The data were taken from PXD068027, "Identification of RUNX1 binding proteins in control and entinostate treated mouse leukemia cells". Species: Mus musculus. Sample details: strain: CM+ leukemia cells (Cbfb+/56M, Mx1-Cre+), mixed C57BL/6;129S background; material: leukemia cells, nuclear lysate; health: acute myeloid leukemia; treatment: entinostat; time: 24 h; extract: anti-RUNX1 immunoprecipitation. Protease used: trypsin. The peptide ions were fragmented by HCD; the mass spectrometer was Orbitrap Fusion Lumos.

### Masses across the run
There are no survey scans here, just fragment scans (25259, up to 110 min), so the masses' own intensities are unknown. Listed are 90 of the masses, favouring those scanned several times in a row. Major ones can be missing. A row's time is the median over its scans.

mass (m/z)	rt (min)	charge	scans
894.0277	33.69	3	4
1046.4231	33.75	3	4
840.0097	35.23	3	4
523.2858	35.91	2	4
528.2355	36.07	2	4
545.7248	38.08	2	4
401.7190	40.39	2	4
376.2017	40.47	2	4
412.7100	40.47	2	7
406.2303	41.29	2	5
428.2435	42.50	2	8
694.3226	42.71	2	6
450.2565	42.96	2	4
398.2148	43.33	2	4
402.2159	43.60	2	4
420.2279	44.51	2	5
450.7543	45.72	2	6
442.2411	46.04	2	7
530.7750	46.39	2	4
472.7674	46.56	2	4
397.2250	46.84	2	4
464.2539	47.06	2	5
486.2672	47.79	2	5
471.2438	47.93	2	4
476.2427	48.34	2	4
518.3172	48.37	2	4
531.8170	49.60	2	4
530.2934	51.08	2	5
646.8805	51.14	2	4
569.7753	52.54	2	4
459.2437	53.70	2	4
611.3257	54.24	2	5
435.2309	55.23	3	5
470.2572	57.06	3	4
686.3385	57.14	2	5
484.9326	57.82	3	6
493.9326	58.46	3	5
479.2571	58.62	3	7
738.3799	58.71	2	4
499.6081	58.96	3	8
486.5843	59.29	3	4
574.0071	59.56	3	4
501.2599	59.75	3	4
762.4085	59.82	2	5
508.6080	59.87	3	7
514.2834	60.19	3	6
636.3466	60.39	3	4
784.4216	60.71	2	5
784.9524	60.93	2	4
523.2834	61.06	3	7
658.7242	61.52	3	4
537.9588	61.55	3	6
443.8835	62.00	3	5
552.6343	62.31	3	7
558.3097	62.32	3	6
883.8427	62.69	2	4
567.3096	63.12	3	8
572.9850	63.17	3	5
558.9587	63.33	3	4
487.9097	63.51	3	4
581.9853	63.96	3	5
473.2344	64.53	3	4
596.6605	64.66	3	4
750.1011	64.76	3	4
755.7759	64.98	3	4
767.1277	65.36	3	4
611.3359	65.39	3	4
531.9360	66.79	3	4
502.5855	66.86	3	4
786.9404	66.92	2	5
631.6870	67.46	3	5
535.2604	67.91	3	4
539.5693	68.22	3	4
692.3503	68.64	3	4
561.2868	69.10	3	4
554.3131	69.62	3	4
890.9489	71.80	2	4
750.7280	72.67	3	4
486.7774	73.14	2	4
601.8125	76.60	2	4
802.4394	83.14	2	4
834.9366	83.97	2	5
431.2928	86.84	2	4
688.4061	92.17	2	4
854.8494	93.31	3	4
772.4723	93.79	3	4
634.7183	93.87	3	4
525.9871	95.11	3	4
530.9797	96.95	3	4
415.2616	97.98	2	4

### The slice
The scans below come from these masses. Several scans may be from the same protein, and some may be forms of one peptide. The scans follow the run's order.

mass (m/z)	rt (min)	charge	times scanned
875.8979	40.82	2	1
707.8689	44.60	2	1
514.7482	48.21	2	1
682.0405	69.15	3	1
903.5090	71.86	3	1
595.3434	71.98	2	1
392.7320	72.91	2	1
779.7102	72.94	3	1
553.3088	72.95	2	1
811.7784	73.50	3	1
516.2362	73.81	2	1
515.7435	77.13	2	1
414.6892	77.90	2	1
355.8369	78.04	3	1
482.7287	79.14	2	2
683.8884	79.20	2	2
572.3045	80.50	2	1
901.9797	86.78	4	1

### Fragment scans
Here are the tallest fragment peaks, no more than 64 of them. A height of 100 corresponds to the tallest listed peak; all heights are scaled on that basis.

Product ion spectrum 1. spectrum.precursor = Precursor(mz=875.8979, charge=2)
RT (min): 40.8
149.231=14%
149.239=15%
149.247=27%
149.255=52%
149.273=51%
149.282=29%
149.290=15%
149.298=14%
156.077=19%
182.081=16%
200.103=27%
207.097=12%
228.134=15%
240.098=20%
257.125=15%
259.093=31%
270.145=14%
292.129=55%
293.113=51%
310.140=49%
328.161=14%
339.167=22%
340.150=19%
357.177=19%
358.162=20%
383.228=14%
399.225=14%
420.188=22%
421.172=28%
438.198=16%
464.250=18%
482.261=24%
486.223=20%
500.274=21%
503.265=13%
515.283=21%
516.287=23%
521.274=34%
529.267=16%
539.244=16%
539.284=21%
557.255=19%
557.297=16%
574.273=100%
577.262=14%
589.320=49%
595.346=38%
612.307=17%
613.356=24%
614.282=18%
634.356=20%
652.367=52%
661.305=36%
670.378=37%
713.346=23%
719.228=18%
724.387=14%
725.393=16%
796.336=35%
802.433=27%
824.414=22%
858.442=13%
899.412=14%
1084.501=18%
Peaks accounted for: 182.081 (y1) | 228.134 (internal-AGV) | 257.125 (internal-QAG) | 259.093 (b2) | 292.129 (y2-H2O) | 293.113 (y2-NH3) | 310.140 (y2) | 328.161 (internal-AQQ) | 339.167 (internal-EVQ-H2O) | 340.150 (b3-H2O) | 357.177 (internal-EVQ) | 358.162 (b3) | 420.188 (y3-H2O) | 421.172 (y3-NH3) | 438.198 (y3) | 486.223 (b4) | 539.244 (b5-H2O) | 557.255 (b5) | 614.282 (b6) | 713.346 (b7) | 899.412 (b9) | 1084.501 (b11)
Assignment: EEVQAGVDAANSAAQQY (very strong)
Source protein: Ras GTPase-activating-like protein IQGAP1 (Iqgap1, Q9JKF1)

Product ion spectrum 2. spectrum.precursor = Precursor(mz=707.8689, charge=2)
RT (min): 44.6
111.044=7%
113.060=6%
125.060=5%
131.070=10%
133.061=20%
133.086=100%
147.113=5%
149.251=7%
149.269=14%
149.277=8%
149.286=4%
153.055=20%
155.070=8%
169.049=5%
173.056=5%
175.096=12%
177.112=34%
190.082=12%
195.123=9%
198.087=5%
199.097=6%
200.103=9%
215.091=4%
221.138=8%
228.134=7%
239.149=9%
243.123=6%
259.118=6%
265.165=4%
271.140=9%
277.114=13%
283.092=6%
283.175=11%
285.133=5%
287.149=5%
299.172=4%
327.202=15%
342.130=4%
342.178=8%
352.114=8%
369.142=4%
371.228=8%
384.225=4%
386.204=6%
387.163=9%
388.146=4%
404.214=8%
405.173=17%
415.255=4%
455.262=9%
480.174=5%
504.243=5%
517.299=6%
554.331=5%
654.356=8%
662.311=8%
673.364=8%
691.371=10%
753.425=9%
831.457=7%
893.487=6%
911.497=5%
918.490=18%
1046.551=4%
Peaks accounted for: 133.061 (y1) | 173.056 (y2-NH3) | 190.082 (y2) | 200.103 (b2) | 271.140 (b3) | 277.114 (y3) | 299.172 (internal-QAV) | 342.178 (b4) | 384.225 (internal-QAAL) | 386.204 (internal-QAVS) | 387.163 (y4-H2O) | 388.146 (y4-NH3) | 405.173 (y4) | 455.262 (b5) | 504.243 (y5) | 654.356 (b7) | 662.311 (y7) | 753.425 (b8) | 893.487 (b10-H2O) | 911.497 (b10)
Assignment: AQAALQAVSAVQSGN (very strong)
Source protein: Polypyrimidine tract-binding protein 3 (Ptbp3, Q8BHD7)

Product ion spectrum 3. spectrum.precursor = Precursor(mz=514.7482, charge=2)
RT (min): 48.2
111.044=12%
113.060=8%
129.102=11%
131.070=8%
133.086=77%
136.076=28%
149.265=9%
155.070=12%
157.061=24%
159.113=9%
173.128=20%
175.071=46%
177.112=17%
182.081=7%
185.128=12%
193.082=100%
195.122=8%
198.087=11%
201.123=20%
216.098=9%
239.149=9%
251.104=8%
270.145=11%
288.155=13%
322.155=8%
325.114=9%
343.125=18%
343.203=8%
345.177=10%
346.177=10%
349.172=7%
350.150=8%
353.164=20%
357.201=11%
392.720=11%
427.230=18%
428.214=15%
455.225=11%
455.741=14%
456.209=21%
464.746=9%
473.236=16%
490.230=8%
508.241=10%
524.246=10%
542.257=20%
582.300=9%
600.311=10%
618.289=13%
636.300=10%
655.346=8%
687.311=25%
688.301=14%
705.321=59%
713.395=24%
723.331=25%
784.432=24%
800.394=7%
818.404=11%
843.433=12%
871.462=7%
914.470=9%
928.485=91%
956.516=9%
Peaks accounted for: 136.076 (imm(Y)) | 175.071 (y2-H2O) | 193.082 (y2) | 198.087 (b2-H2O) | 216.098 (b2) | 288.155 (y3-H2O) | 343.125 (b4-NH3) | 345.177 (internal-SSGL) | 455.225 (b5-H2O) | 456.209 (b5-NH3) | 473.236 (b5) | 618.289 (b6-H2O) | 636.300 (b6) | 705.321 (b7-H2O) | 723.331 (b7) | 818.404 (b8-H2O)
Assignment: QSSGLYSLSS (very strong)

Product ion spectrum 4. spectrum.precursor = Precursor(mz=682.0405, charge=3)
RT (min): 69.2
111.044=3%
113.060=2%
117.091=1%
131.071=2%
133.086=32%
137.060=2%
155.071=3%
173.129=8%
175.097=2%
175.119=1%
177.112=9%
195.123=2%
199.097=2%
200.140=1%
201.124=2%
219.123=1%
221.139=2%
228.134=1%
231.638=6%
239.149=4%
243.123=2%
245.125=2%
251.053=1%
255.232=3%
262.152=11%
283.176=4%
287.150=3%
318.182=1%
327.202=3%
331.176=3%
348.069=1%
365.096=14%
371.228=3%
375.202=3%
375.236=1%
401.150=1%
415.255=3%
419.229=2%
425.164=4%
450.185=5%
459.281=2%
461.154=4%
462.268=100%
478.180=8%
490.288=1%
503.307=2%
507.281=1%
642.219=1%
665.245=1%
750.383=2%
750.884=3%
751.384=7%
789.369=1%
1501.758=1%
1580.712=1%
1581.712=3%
Peaks accounted for: none made
Assignment: no reliable match

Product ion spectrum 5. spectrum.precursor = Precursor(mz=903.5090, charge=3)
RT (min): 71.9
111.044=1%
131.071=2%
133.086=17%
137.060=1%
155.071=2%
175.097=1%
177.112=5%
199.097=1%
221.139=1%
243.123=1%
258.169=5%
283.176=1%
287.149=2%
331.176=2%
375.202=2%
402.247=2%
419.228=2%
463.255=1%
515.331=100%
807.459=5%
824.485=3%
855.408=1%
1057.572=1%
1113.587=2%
Peaks accounted for: none made
Assignment: unassigned

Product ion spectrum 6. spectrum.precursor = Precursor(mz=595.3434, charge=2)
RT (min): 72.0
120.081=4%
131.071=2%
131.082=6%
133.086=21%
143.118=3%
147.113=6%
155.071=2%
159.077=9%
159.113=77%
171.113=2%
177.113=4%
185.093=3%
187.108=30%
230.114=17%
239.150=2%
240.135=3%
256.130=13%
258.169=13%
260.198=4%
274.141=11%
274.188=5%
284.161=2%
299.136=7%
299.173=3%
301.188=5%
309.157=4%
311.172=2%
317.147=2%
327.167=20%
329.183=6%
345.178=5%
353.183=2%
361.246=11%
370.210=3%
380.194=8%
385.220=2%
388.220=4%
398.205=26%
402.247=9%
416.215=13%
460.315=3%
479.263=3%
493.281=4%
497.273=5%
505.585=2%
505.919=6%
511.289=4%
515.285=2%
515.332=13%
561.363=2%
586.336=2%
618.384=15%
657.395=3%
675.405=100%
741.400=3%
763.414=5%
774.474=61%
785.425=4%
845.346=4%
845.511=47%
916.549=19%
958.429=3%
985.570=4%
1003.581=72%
Peaks accounted for: 131.082 (internal-SA-CO) | 143.118 (internal-AV-CO) | 147.113 (y1) | 159.077 (internal-SA) | 159.113 (a2) | 171.113 (internal-AV) | 187.108 (b2) | 230.114 (internal-SAA) | 256.130 (b3-H2O) | 260.198 (y2) | 274.141 (b3) | 299.173 (internal-AAVG) | 327.167 (b4-H2O) | 329.183 (internal-VSAA) | 345.178 (b4) | 361.246 (y3) | 388.220 (a5) | 398.205 (b5-H2O) | 416.215 (b5) | 460.315 (y4) | 497.273 (b6-H2O) | 515.285 (b6) | 561.363 (y5) | 586.336 (parent-H2O^2) | 618.384 (y6) | 657.395 (y7-H2O) | 675.405 (y7) | 774.474 (y8) | 845.511 (y9) | 916.549 (y10) | 985.570 (y11-H2O) | 1003.581 (y11)
Assignment: SVSAAVGGTVTIK (very strong)

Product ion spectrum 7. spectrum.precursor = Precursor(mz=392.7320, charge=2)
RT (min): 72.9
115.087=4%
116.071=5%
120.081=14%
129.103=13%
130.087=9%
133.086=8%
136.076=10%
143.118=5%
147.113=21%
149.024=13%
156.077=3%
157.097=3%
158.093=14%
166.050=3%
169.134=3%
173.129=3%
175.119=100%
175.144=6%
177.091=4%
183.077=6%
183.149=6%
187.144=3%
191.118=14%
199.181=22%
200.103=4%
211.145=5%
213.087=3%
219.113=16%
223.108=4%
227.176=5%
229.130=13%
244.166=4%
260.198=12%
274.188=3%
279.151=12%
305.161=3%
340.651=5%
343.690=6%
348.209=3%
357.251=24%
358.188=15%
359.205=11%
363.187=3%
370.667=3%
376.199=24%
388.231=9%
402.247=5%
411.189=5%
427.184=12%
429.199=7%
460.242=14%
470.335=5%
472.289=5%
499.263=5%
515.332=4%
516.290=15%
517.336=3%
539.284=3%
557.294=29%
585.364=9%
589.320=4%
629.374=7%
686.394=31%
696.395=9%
Peaks accounted for: 129.103 (y1-H2O) | 130.087 (y1-NH3) | 147.113 (y1) | 183.077 (b2-NH3) | 200.103 (b2) | 260.198 (y2) | 348.209 (y6-H2O^2) | 357.251 (y3) | 411.189 (b4-NH3) | 470.335 (y4) | 585.364 (y5) | 696.395 (y6-NH3)
Assignment: AQDLPLK (very strong)
Source protein: Extended synaptotagmin-1 (Esyt1, Q3U7R1)

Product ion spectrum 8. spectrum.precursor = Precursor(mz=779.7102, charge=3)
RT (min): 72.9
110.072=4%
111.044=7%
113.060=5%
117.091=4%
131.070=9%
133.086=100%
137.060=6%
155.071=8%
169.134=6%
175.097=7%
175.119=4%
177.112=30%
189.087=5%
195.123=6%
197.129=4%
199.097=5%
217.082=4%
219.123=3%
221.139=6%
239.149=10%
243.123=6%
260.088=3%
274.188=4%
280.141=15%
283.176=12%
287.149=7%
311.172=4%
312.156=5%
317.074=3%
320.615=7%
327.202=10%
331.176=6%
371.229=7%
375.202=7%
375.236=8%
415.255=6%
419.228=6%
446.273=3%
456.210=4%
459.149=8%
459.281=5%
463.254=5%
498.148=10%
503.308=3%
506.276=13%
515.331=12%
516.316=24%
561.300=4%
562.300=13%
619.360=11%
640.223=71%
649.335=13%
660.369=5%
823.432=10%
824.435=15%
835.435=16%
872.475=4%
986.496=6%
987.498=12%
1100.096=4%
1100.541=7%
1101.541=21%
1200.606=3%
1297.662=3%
Peaks accounted for: 110.072 (imm(H)) | 175.119 (y1) | 274.188 (y2) | 446.273 (y4) | 561.300 (y5) | 660.369 (y6) | 823.432 (y7) | 986.496 (y8) | 1100.541 (y9)
Assignment: VDGLM[+15.9949]IHSGDPVNYYVDTAVR (strong)
Source protein: Small ribosomal subunit protein uS3 (Rps3, P62908)

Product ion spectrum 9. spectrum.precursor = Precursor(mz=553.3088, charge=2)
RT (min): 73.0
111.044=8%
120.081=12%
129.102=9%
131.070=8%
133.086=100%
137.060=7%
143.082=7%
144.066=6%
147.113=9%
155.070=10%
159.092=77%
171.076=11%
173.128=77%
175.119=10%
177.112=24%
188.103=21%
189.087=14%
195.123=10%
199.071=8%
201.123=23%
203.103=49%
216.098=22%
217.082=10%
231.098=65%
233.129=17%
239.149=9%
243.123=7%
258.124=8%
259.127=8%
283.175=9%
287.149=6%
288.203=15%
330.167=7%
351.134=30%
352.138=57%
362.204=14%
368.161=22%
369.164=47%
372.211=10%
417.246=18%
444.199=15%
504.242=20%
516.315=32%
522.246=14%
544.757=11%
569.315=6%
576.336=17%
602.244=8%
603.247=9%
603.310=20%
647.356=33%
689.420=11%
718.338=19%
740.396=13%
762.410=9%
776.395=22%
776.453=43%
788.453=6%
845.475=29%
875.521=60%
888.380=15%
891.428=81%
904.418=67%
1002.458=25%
Peaks accounted for: 129.102 (y1-H2O) | 147.113 (y1) | 203.103 (a2) | 231.098 (b2) | 330.167 (b3) | 362.204 (y3) | 576.336 (y5) | 689.420 (y6) | 776.453 (y7) | 875.521 (y8)
Assignment: TEVSLTLTNK (very strong)
Source protein: Ras GTPase-activating-like protein IQGAP1 (Iqgap1, Q9JKF1)

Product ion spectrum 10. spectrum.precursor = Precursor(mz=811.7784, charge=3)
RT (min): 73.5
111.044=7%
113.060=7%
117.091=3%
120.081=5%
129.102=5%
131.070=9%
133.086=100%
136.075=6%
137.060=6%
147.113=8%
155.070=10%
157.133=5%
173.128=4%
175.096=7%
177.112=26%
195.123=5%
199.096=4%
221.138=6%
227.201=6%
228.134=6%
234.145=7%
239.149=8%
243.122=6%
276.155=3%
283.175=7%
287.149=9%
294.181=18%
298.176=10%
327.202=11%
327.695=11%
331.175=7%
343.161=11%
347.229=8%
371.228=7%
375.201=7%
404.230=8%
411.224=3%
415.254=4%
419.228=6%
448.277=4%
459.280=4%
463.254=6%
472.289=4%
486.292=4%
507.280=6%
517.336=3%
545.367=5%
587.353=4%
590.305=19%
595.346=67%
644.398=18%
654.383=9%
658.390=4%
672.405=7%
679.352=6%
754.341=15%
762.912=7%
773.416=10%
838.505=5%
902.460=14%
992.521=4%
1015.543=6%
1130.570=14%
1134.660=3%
Peaks accounted for: 120.081 (imm(F)) | 294.181 (y5^2) | 587.353 (y5) | 658.390 (y6) | 773.416 (y7) | 1015.543 (y9) | 1130.570 (y10)
Assignment: KARAVAPSIIFFDELDALAVER picked at isotope +2 (weak)
Source protein: ATPase family gene 2 protein homolog A (Afg2a, Q3UMC0), if the peptide is right

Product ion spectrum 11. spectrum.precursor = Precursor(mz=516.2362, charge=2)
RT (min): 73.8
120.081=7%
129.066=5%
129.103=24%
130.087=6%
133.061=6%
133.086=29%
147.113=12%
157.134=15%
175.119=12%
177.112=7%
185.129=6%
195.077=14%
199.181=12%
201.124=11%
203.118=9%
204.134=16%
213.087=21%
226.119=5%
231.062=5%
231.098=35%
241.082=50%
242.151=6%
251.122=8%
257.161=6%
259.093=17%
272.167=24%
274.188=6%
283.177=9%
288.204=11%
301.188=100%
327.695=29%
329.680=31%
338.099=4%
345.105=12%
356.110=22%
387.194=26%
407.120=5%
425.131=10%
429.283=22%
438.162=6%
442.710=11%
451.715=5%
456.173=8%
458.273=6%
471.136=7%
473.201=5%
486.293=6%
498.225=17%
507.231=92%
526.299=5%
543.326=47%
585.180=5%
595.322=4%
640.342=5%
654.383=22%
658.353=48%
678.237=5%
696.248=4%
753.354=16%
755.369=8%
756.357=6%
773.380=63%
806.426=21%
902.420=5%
Peaks accounted for: 129.103 (y1-H2O) | 130.087 (y1-NH3) | 147.113 (y1) | 204.134 (y2) | 231.062 (internal-DN[+0.9840]) | 231.098 (a2) | 241.082 (b2-H2O) | 259.093 (b2) | 272.167 (y5^2) | 283.177 (y3-H2O) | 301.188 (y3) | 329.680 (y6^2) | 345.105 (internal-DN[+0.9840]N) | 356.110 (b3-H2O) | 387.194 (y7^2) | 429.283 (y4) | 442.710 (y8-H2O^2) | 451.715 (y8^2) | 471.136 (b4-H2O) | 473.201 (internal-DN[+0.9840]NK) | 507.231 (parent-H2O^2) | 526.299 (y5-NH3) | 543.326 (y5) | 585.180 (b5-H2O) | 658.353 (y6) | 755.369 (y7-H2O) | 756.357 (y7-NH3) | 773.380 (y7) | 902.420 (y8)
Assignment: EEDN[+0.9840]NKPGK (very strong)
Source protein: Immunoglobulin G-binding protein A (spa, P38507, Staphylococcus aureus), a common contaminant

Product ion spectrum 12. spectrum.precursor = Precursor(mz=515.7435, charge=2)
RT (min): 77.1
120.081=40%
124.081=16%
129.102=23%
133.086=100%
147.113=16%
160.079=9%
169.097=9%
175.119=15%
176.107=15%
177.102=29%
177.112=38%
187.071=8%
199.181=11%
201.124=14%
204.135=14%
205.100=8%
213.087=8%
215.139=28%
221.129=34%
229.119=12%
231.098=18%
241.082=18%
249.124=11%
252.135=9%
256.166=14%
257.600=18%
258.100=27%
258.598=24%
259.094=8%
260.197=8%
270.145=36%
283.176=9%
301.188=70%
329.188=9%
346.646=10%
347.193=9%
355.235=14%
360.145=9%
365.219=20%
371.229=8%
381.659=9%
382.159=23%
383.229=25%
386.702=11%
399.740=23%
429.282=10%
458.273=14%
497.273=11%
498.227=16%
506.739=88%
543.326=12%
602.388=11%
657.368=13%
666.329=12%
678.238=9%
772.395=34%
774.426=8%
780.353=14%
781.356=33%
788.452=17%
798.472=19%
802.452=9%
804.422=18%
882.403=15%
Against scan 11, the neutral mass is about 0.99 Da lighter. Recurring here: scan 11's b2, y1, y2, y3, y4 and y5. Shifted by that mass, divided by the ion's charge: scan 11's y6 to 657.368, y6^2 to 329.188, y7 to 772.395, y7^2 to 386.702.
Peaks accounted for: 129.102 (y1-H2O) | 147.113 (y1) | 204.135 (y2) | 231.098 (a2) | 241.082 (b2-H2O) | 259.094 (b2) | 283.176 (y3-H2O) | 301.188 (y3) | 329.188 (y6^2) | 386.702 (y7^2) | 429.282 (y4) | 506.739 (parent-H2O^2) | 543.326 (y5) | 657.368 (y6) | 772.395 (y7)
Assignment: EEDNNKPGK (very strong)
Source protein: Immunoglobulin G-binding protein A (spa, P38507, Staphylococcus aureus), a common contaminant

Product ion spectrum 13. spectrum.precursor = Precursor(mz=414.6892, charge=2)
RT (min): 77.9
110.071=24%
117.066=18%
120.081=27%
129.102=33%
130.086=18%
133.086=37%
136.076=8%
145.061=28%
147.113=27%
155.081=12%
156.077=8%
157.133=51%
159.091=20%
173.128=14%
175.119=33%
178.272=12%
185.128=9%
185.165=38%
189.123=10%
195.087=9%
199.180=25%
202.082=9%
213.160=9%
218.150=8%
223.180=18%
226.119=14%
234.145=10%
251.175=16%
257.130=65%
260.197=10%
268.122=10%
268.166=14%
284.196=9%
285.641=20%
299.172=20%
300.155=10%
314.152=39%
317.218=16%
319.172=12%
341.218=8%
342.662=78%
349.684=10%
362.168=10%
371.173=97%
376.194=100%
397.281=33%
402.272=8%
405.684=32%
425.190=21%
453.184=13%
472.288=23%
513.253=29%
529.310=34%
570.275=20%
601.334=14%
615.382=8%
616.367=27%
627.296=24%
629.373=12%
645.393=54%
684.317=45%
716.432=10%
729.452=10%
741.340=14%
Peaks accounted for: 110.071 (imm(H)) | 117.066 (a2) | 145.061 (b2) | 175.119 (y1) | 195.087 (internal-GH) | 202.082 (b3) | 257.130 (y5^2) | 285.641 (y6^2) | 314.152 (y7^2) | 319.172 (y3) | 342.662 (y8^2) | 362.168 (y9-H2O^2) | 371.173 (y9^2) | 376.194 (y4) | 405.684 (parent-H2O^2) | 425.190 (a6) | 453.184 (b6) | 513.253 (y5) | 570.275 (y6) | 627.296 (y7) | 684.317 (y8) | 741.340 (y9)
Assignment: SGGGGHGGSR (very strong)
Source protein: ATP-dependent RNA helicase DDX3X (Ddx3x, Q62167)

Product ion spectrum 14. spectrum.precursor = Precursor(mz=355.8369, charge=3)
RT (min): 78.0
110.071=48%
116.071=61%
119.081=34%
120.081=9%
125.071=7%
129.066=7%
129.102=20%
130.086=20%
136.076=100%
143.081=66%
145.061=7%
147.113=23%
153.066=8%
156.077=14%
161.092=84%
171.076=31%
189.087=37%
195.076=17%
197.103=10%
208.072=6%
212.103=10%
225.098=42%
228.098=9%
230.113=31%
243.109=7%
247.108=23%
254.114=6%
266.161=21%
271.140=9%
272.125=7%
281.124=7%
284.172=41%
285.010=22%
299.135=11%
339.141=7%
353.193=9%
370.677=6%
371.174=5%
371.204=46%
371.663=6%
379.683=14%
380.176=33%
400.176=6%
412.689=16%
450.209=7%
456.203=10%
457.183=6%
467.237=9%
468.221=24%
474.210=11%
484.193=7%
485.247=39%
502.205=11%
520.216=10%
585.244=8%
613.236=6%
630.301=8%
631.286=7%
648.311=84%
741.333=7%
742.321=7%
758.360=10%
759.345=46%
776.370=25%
Peaks accounted for: 110.071 (imm(H)) | 129.102 (y1-H2O) | 130.086 (y1-NH3) | 136.076 (imm(Y)) | 147.113 (y1) | 161.092 (a2) | 171.076 (b2-H2O) | 189.087 (b2) | 197.103 (internal-SH-CO) | 212.103 (internal-TQ-H2O) | 225.098 (internal-SH) | 230.113 (internal-TQ) | 266.161 (y2-H2O) | 272.125 (b3-H2O) | 284.172 (y2) | 339.141 (internal-NSH) | 353.193 (y3-H2O) | 371.204 (y3) | 379.683 (y6-H2O^2) | 380.176 (y6-NH3^2) | 467.237 (y4-H2O) | 468.221 (y4-NH3) | 474.210 (y8-NH3^2) | 485.247 (y4) | 502.205 (internal-YNSH) | 630.301 (y5-H2O) | 631.286 (y5-NH3) | 648.311 (y5) | 758.360 (y6-H2O) | 759.345 (y6-NH3) | 776.370 (y6)
Assignment: TSTQYNSHK (very strong)

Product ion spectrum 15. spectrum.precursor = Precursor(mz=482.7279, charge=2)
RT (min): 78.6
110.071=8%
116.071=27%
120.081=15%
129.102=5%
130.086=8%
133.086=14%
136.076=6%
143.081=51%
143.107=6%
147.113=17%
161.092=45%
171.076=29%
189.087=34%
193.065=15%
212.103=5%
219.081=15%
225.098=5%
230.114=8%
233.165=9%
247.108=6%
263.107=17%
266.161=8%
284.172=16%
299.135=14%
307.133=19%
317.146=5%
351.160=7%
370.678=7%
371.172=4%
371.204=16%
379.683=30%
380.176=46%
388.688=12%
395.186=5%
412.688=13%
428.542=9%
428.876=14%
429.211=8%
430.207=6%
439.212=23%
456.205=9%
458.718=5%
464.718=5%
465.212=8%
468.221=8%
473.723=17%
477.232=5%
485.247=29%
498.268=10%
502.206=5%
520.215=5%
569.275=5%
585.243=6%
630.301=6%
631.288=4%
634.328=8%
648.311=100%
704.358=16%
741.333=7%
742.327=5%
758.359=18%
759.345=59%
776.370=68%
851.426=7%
Against scan 14, this peptide measures about 101.05 Da lighter. The peaks in common include scan 14's y1, y2, y3, y4, y5 and y6.
Peaks accounted for: 110.071 (imm(H)) | 129.102 (y1-H2O) | 130.086 (y1-NH3) | 136.076 (imm(Y)) | 147.113 (y1) | 161.092 (a2) | 171.076 (b2-H2O) | 189.087 (b2) | 212.103 (internal-TQ-H2O) | 225.098 (internal-SH) | 230.114 (internal-TQ) | 266.161 (y2-H2O) | 284.172 (y2) | 299.135 (b3-H2O) | 317.146 (b3) | 371.204 (y3) | 379.683 (y6-H2O^2) | 380.176 (y6-NH3^2) | 388.688 (y6^2) | 430.207 (y7-H2O^2) | 439.212 (y7^2) | 468.221 (y4-NH3) | 473.723 (parent-H2O^2) | 485.247 (y4) | 502.206 (internal-YNSH) | 630.301 (y5-H2O) | 631.288 (y5-NH3) | 648.311 (y5) | 758.359 (y6-H2O) | 759.345 (y6-NH3) | 776.370 (y6)
Assignment: STQYNSHK (very strong)

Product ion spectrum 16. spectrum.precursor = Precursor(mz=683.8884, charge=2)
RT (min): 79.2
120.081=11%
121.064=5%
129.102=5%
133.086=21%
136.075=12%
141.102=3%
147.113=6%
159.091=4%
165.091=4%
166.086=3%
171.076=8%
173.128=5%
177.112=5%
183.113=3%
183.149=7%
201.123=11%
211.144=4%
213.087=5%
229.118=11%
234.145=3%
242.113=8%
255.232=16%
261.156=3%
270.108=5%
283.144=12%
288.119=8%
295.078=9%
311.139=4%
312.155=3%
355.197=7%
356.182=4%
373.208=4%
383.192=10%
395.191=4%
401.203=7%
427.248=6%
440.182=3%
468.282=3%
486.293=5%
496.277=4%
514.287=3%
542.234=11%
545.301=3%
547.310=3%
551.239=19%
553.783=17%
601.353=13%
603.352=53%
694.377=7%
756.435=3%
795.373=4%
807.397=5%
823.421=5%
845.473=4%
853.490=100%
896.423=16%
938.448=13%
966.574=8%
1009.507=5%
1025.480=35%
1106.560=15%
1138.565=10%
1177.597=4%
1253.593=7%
Peaks accounted for: 270.108 (b3-H2O) | 288.119 (b3) | 373.208 (a4) | 383.192 (b4-H2O) | 401.203 (b4) | 427.248 (y8^2) | 486.293 (a5) | 496.277 (b5-H2O) | 514.287 (b5) | 756.435 (y7) | 853.490 (y8) | 966.574 (y9)
Assignment: EGTLLPGQSPVLR (moderate)
Source protein: Polypyrimidine tract-binding protein 3 (Ptbp3, Q8BHD7), if the peptide is right

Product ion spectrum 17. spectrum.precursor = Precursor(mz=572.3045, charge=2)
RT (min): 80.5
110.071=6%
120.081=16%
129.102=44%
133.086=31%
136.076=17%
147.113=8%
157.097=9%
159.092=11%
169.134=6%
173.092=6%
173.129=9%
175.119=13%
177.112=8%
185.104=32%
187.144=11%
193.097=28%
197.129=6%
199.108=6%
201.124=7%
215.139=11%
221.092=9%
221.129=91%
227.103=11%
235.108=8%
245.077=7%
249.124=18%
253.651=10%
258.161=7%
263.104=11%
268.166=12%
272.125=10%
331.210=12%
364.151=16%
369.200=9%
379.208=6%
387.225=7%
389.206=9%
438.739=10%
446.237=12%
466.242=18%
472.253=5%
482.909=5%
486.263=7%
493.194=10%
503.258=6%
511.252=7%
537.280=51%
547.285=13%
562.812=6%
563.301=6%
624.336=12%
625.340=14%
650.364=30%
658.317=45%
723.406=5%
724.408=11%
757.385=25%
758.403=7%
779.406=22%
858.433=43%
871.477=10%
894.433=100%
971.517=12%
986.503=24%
Peaks accounted for: 110.071 (imm(H)) | 129.102 (y1-H2O) | 147.113 (y1) | 173.092 (b2) | 268.166 (b3-H2O) | 387.225 (b4) | 472.253 (y4) | 486.263 (y9^2) | 563.301 (parent-H2O^2) | 658.317 (y6) | 757.385 (y7) | 858.433 (y8) | 971.517 (y9)
Assignment: ATITVGETSHK (very strong)
Source protein: Extended synaptotagmin-1 (Esyt1, Q3U7R1)

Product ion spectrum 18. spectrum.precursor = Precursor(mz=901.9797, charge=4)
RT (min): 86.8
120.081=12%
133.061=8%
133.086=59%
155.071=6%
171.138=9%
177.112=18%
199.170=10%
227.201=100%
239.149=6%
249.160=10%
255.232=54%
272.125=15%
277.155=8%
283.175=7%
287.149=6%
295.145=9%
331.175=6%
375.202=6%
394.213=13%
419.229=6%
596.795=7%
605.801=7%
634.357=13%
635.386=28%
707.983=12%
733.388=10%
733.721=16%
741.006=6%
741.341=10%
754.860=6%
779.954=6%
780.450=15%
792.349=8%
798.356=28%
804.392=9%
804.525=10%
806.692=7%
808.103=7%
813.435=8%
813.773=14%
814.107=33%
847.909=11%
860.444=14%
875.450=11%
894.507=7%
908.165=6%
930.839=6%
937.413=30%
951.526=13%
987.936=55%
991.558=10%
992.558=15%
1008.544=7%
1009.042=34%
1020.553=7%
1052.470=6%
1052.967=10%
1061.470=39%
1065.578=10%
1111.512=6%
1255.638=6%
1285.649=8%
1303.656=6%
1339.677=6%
Peaks accounted for: none made
Assignment: no peptide assigned

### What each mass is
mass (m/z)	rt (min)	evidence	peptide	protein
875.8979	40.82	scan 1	EEVQAGVDAANSAAQQY	Iqgap1
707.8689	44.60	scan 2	AQAALQAVSAVQSGN	Ptbp3
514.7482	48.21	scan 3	QSSGLYSLSS	-
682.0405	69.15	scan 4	unlabelled	-
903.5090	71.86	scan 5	unlabelled	-
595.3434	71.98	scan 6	SVSAAVGGTVTIK	-
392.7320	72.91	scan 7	AQDLPLK	Esyt1
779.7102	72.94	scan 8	VDGLM[+15.9949]IHSGDPVNYYVDTAVR	Rps3
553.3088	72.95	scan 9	TEVSLTLTNK	Iqgap1
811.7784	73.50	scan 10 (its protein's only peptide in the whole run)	KARAVAPSIIFFDELDALAVER picked at isotope +2 (uncertain)	Afg2a, if the peptide is right (rests on one peptide)
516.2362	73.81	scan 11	EEDN[+0.9840]NKPGK	spa of Staphylococcus aureus, a contaminant
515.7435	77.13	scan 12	EEDNNKPGK	spa of Staphylococcus aureus, a contaminant
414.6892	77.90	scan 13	SGGGGHGGSR	Ddx3x
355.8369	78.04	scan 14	TSTQYNSHK	-
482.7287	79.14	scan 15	STQYNSHK	-
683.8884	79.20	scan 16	EGTLLPGQSPVLR (uncertain)	Ptbp3, if the peptide is right
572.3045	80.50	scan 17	ATITVGETSHK	Esyt1
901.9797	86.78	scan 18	unlabelled	-

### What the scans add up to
- Scans 1 and 9: 2 peptides of Ras GTPase-activating-like protein IQGAP1 (Iqgap1, Q9JKF1). These scans cover residues 369-385 and 1359-1368 of its 1657 residues.
- Scans 7 and 17: 2 peptides of Extended synaptotagmin-1 (Esyt1, Q3U7R1). These scans cover residues 477-483 and 810-820 of its 1092 residues.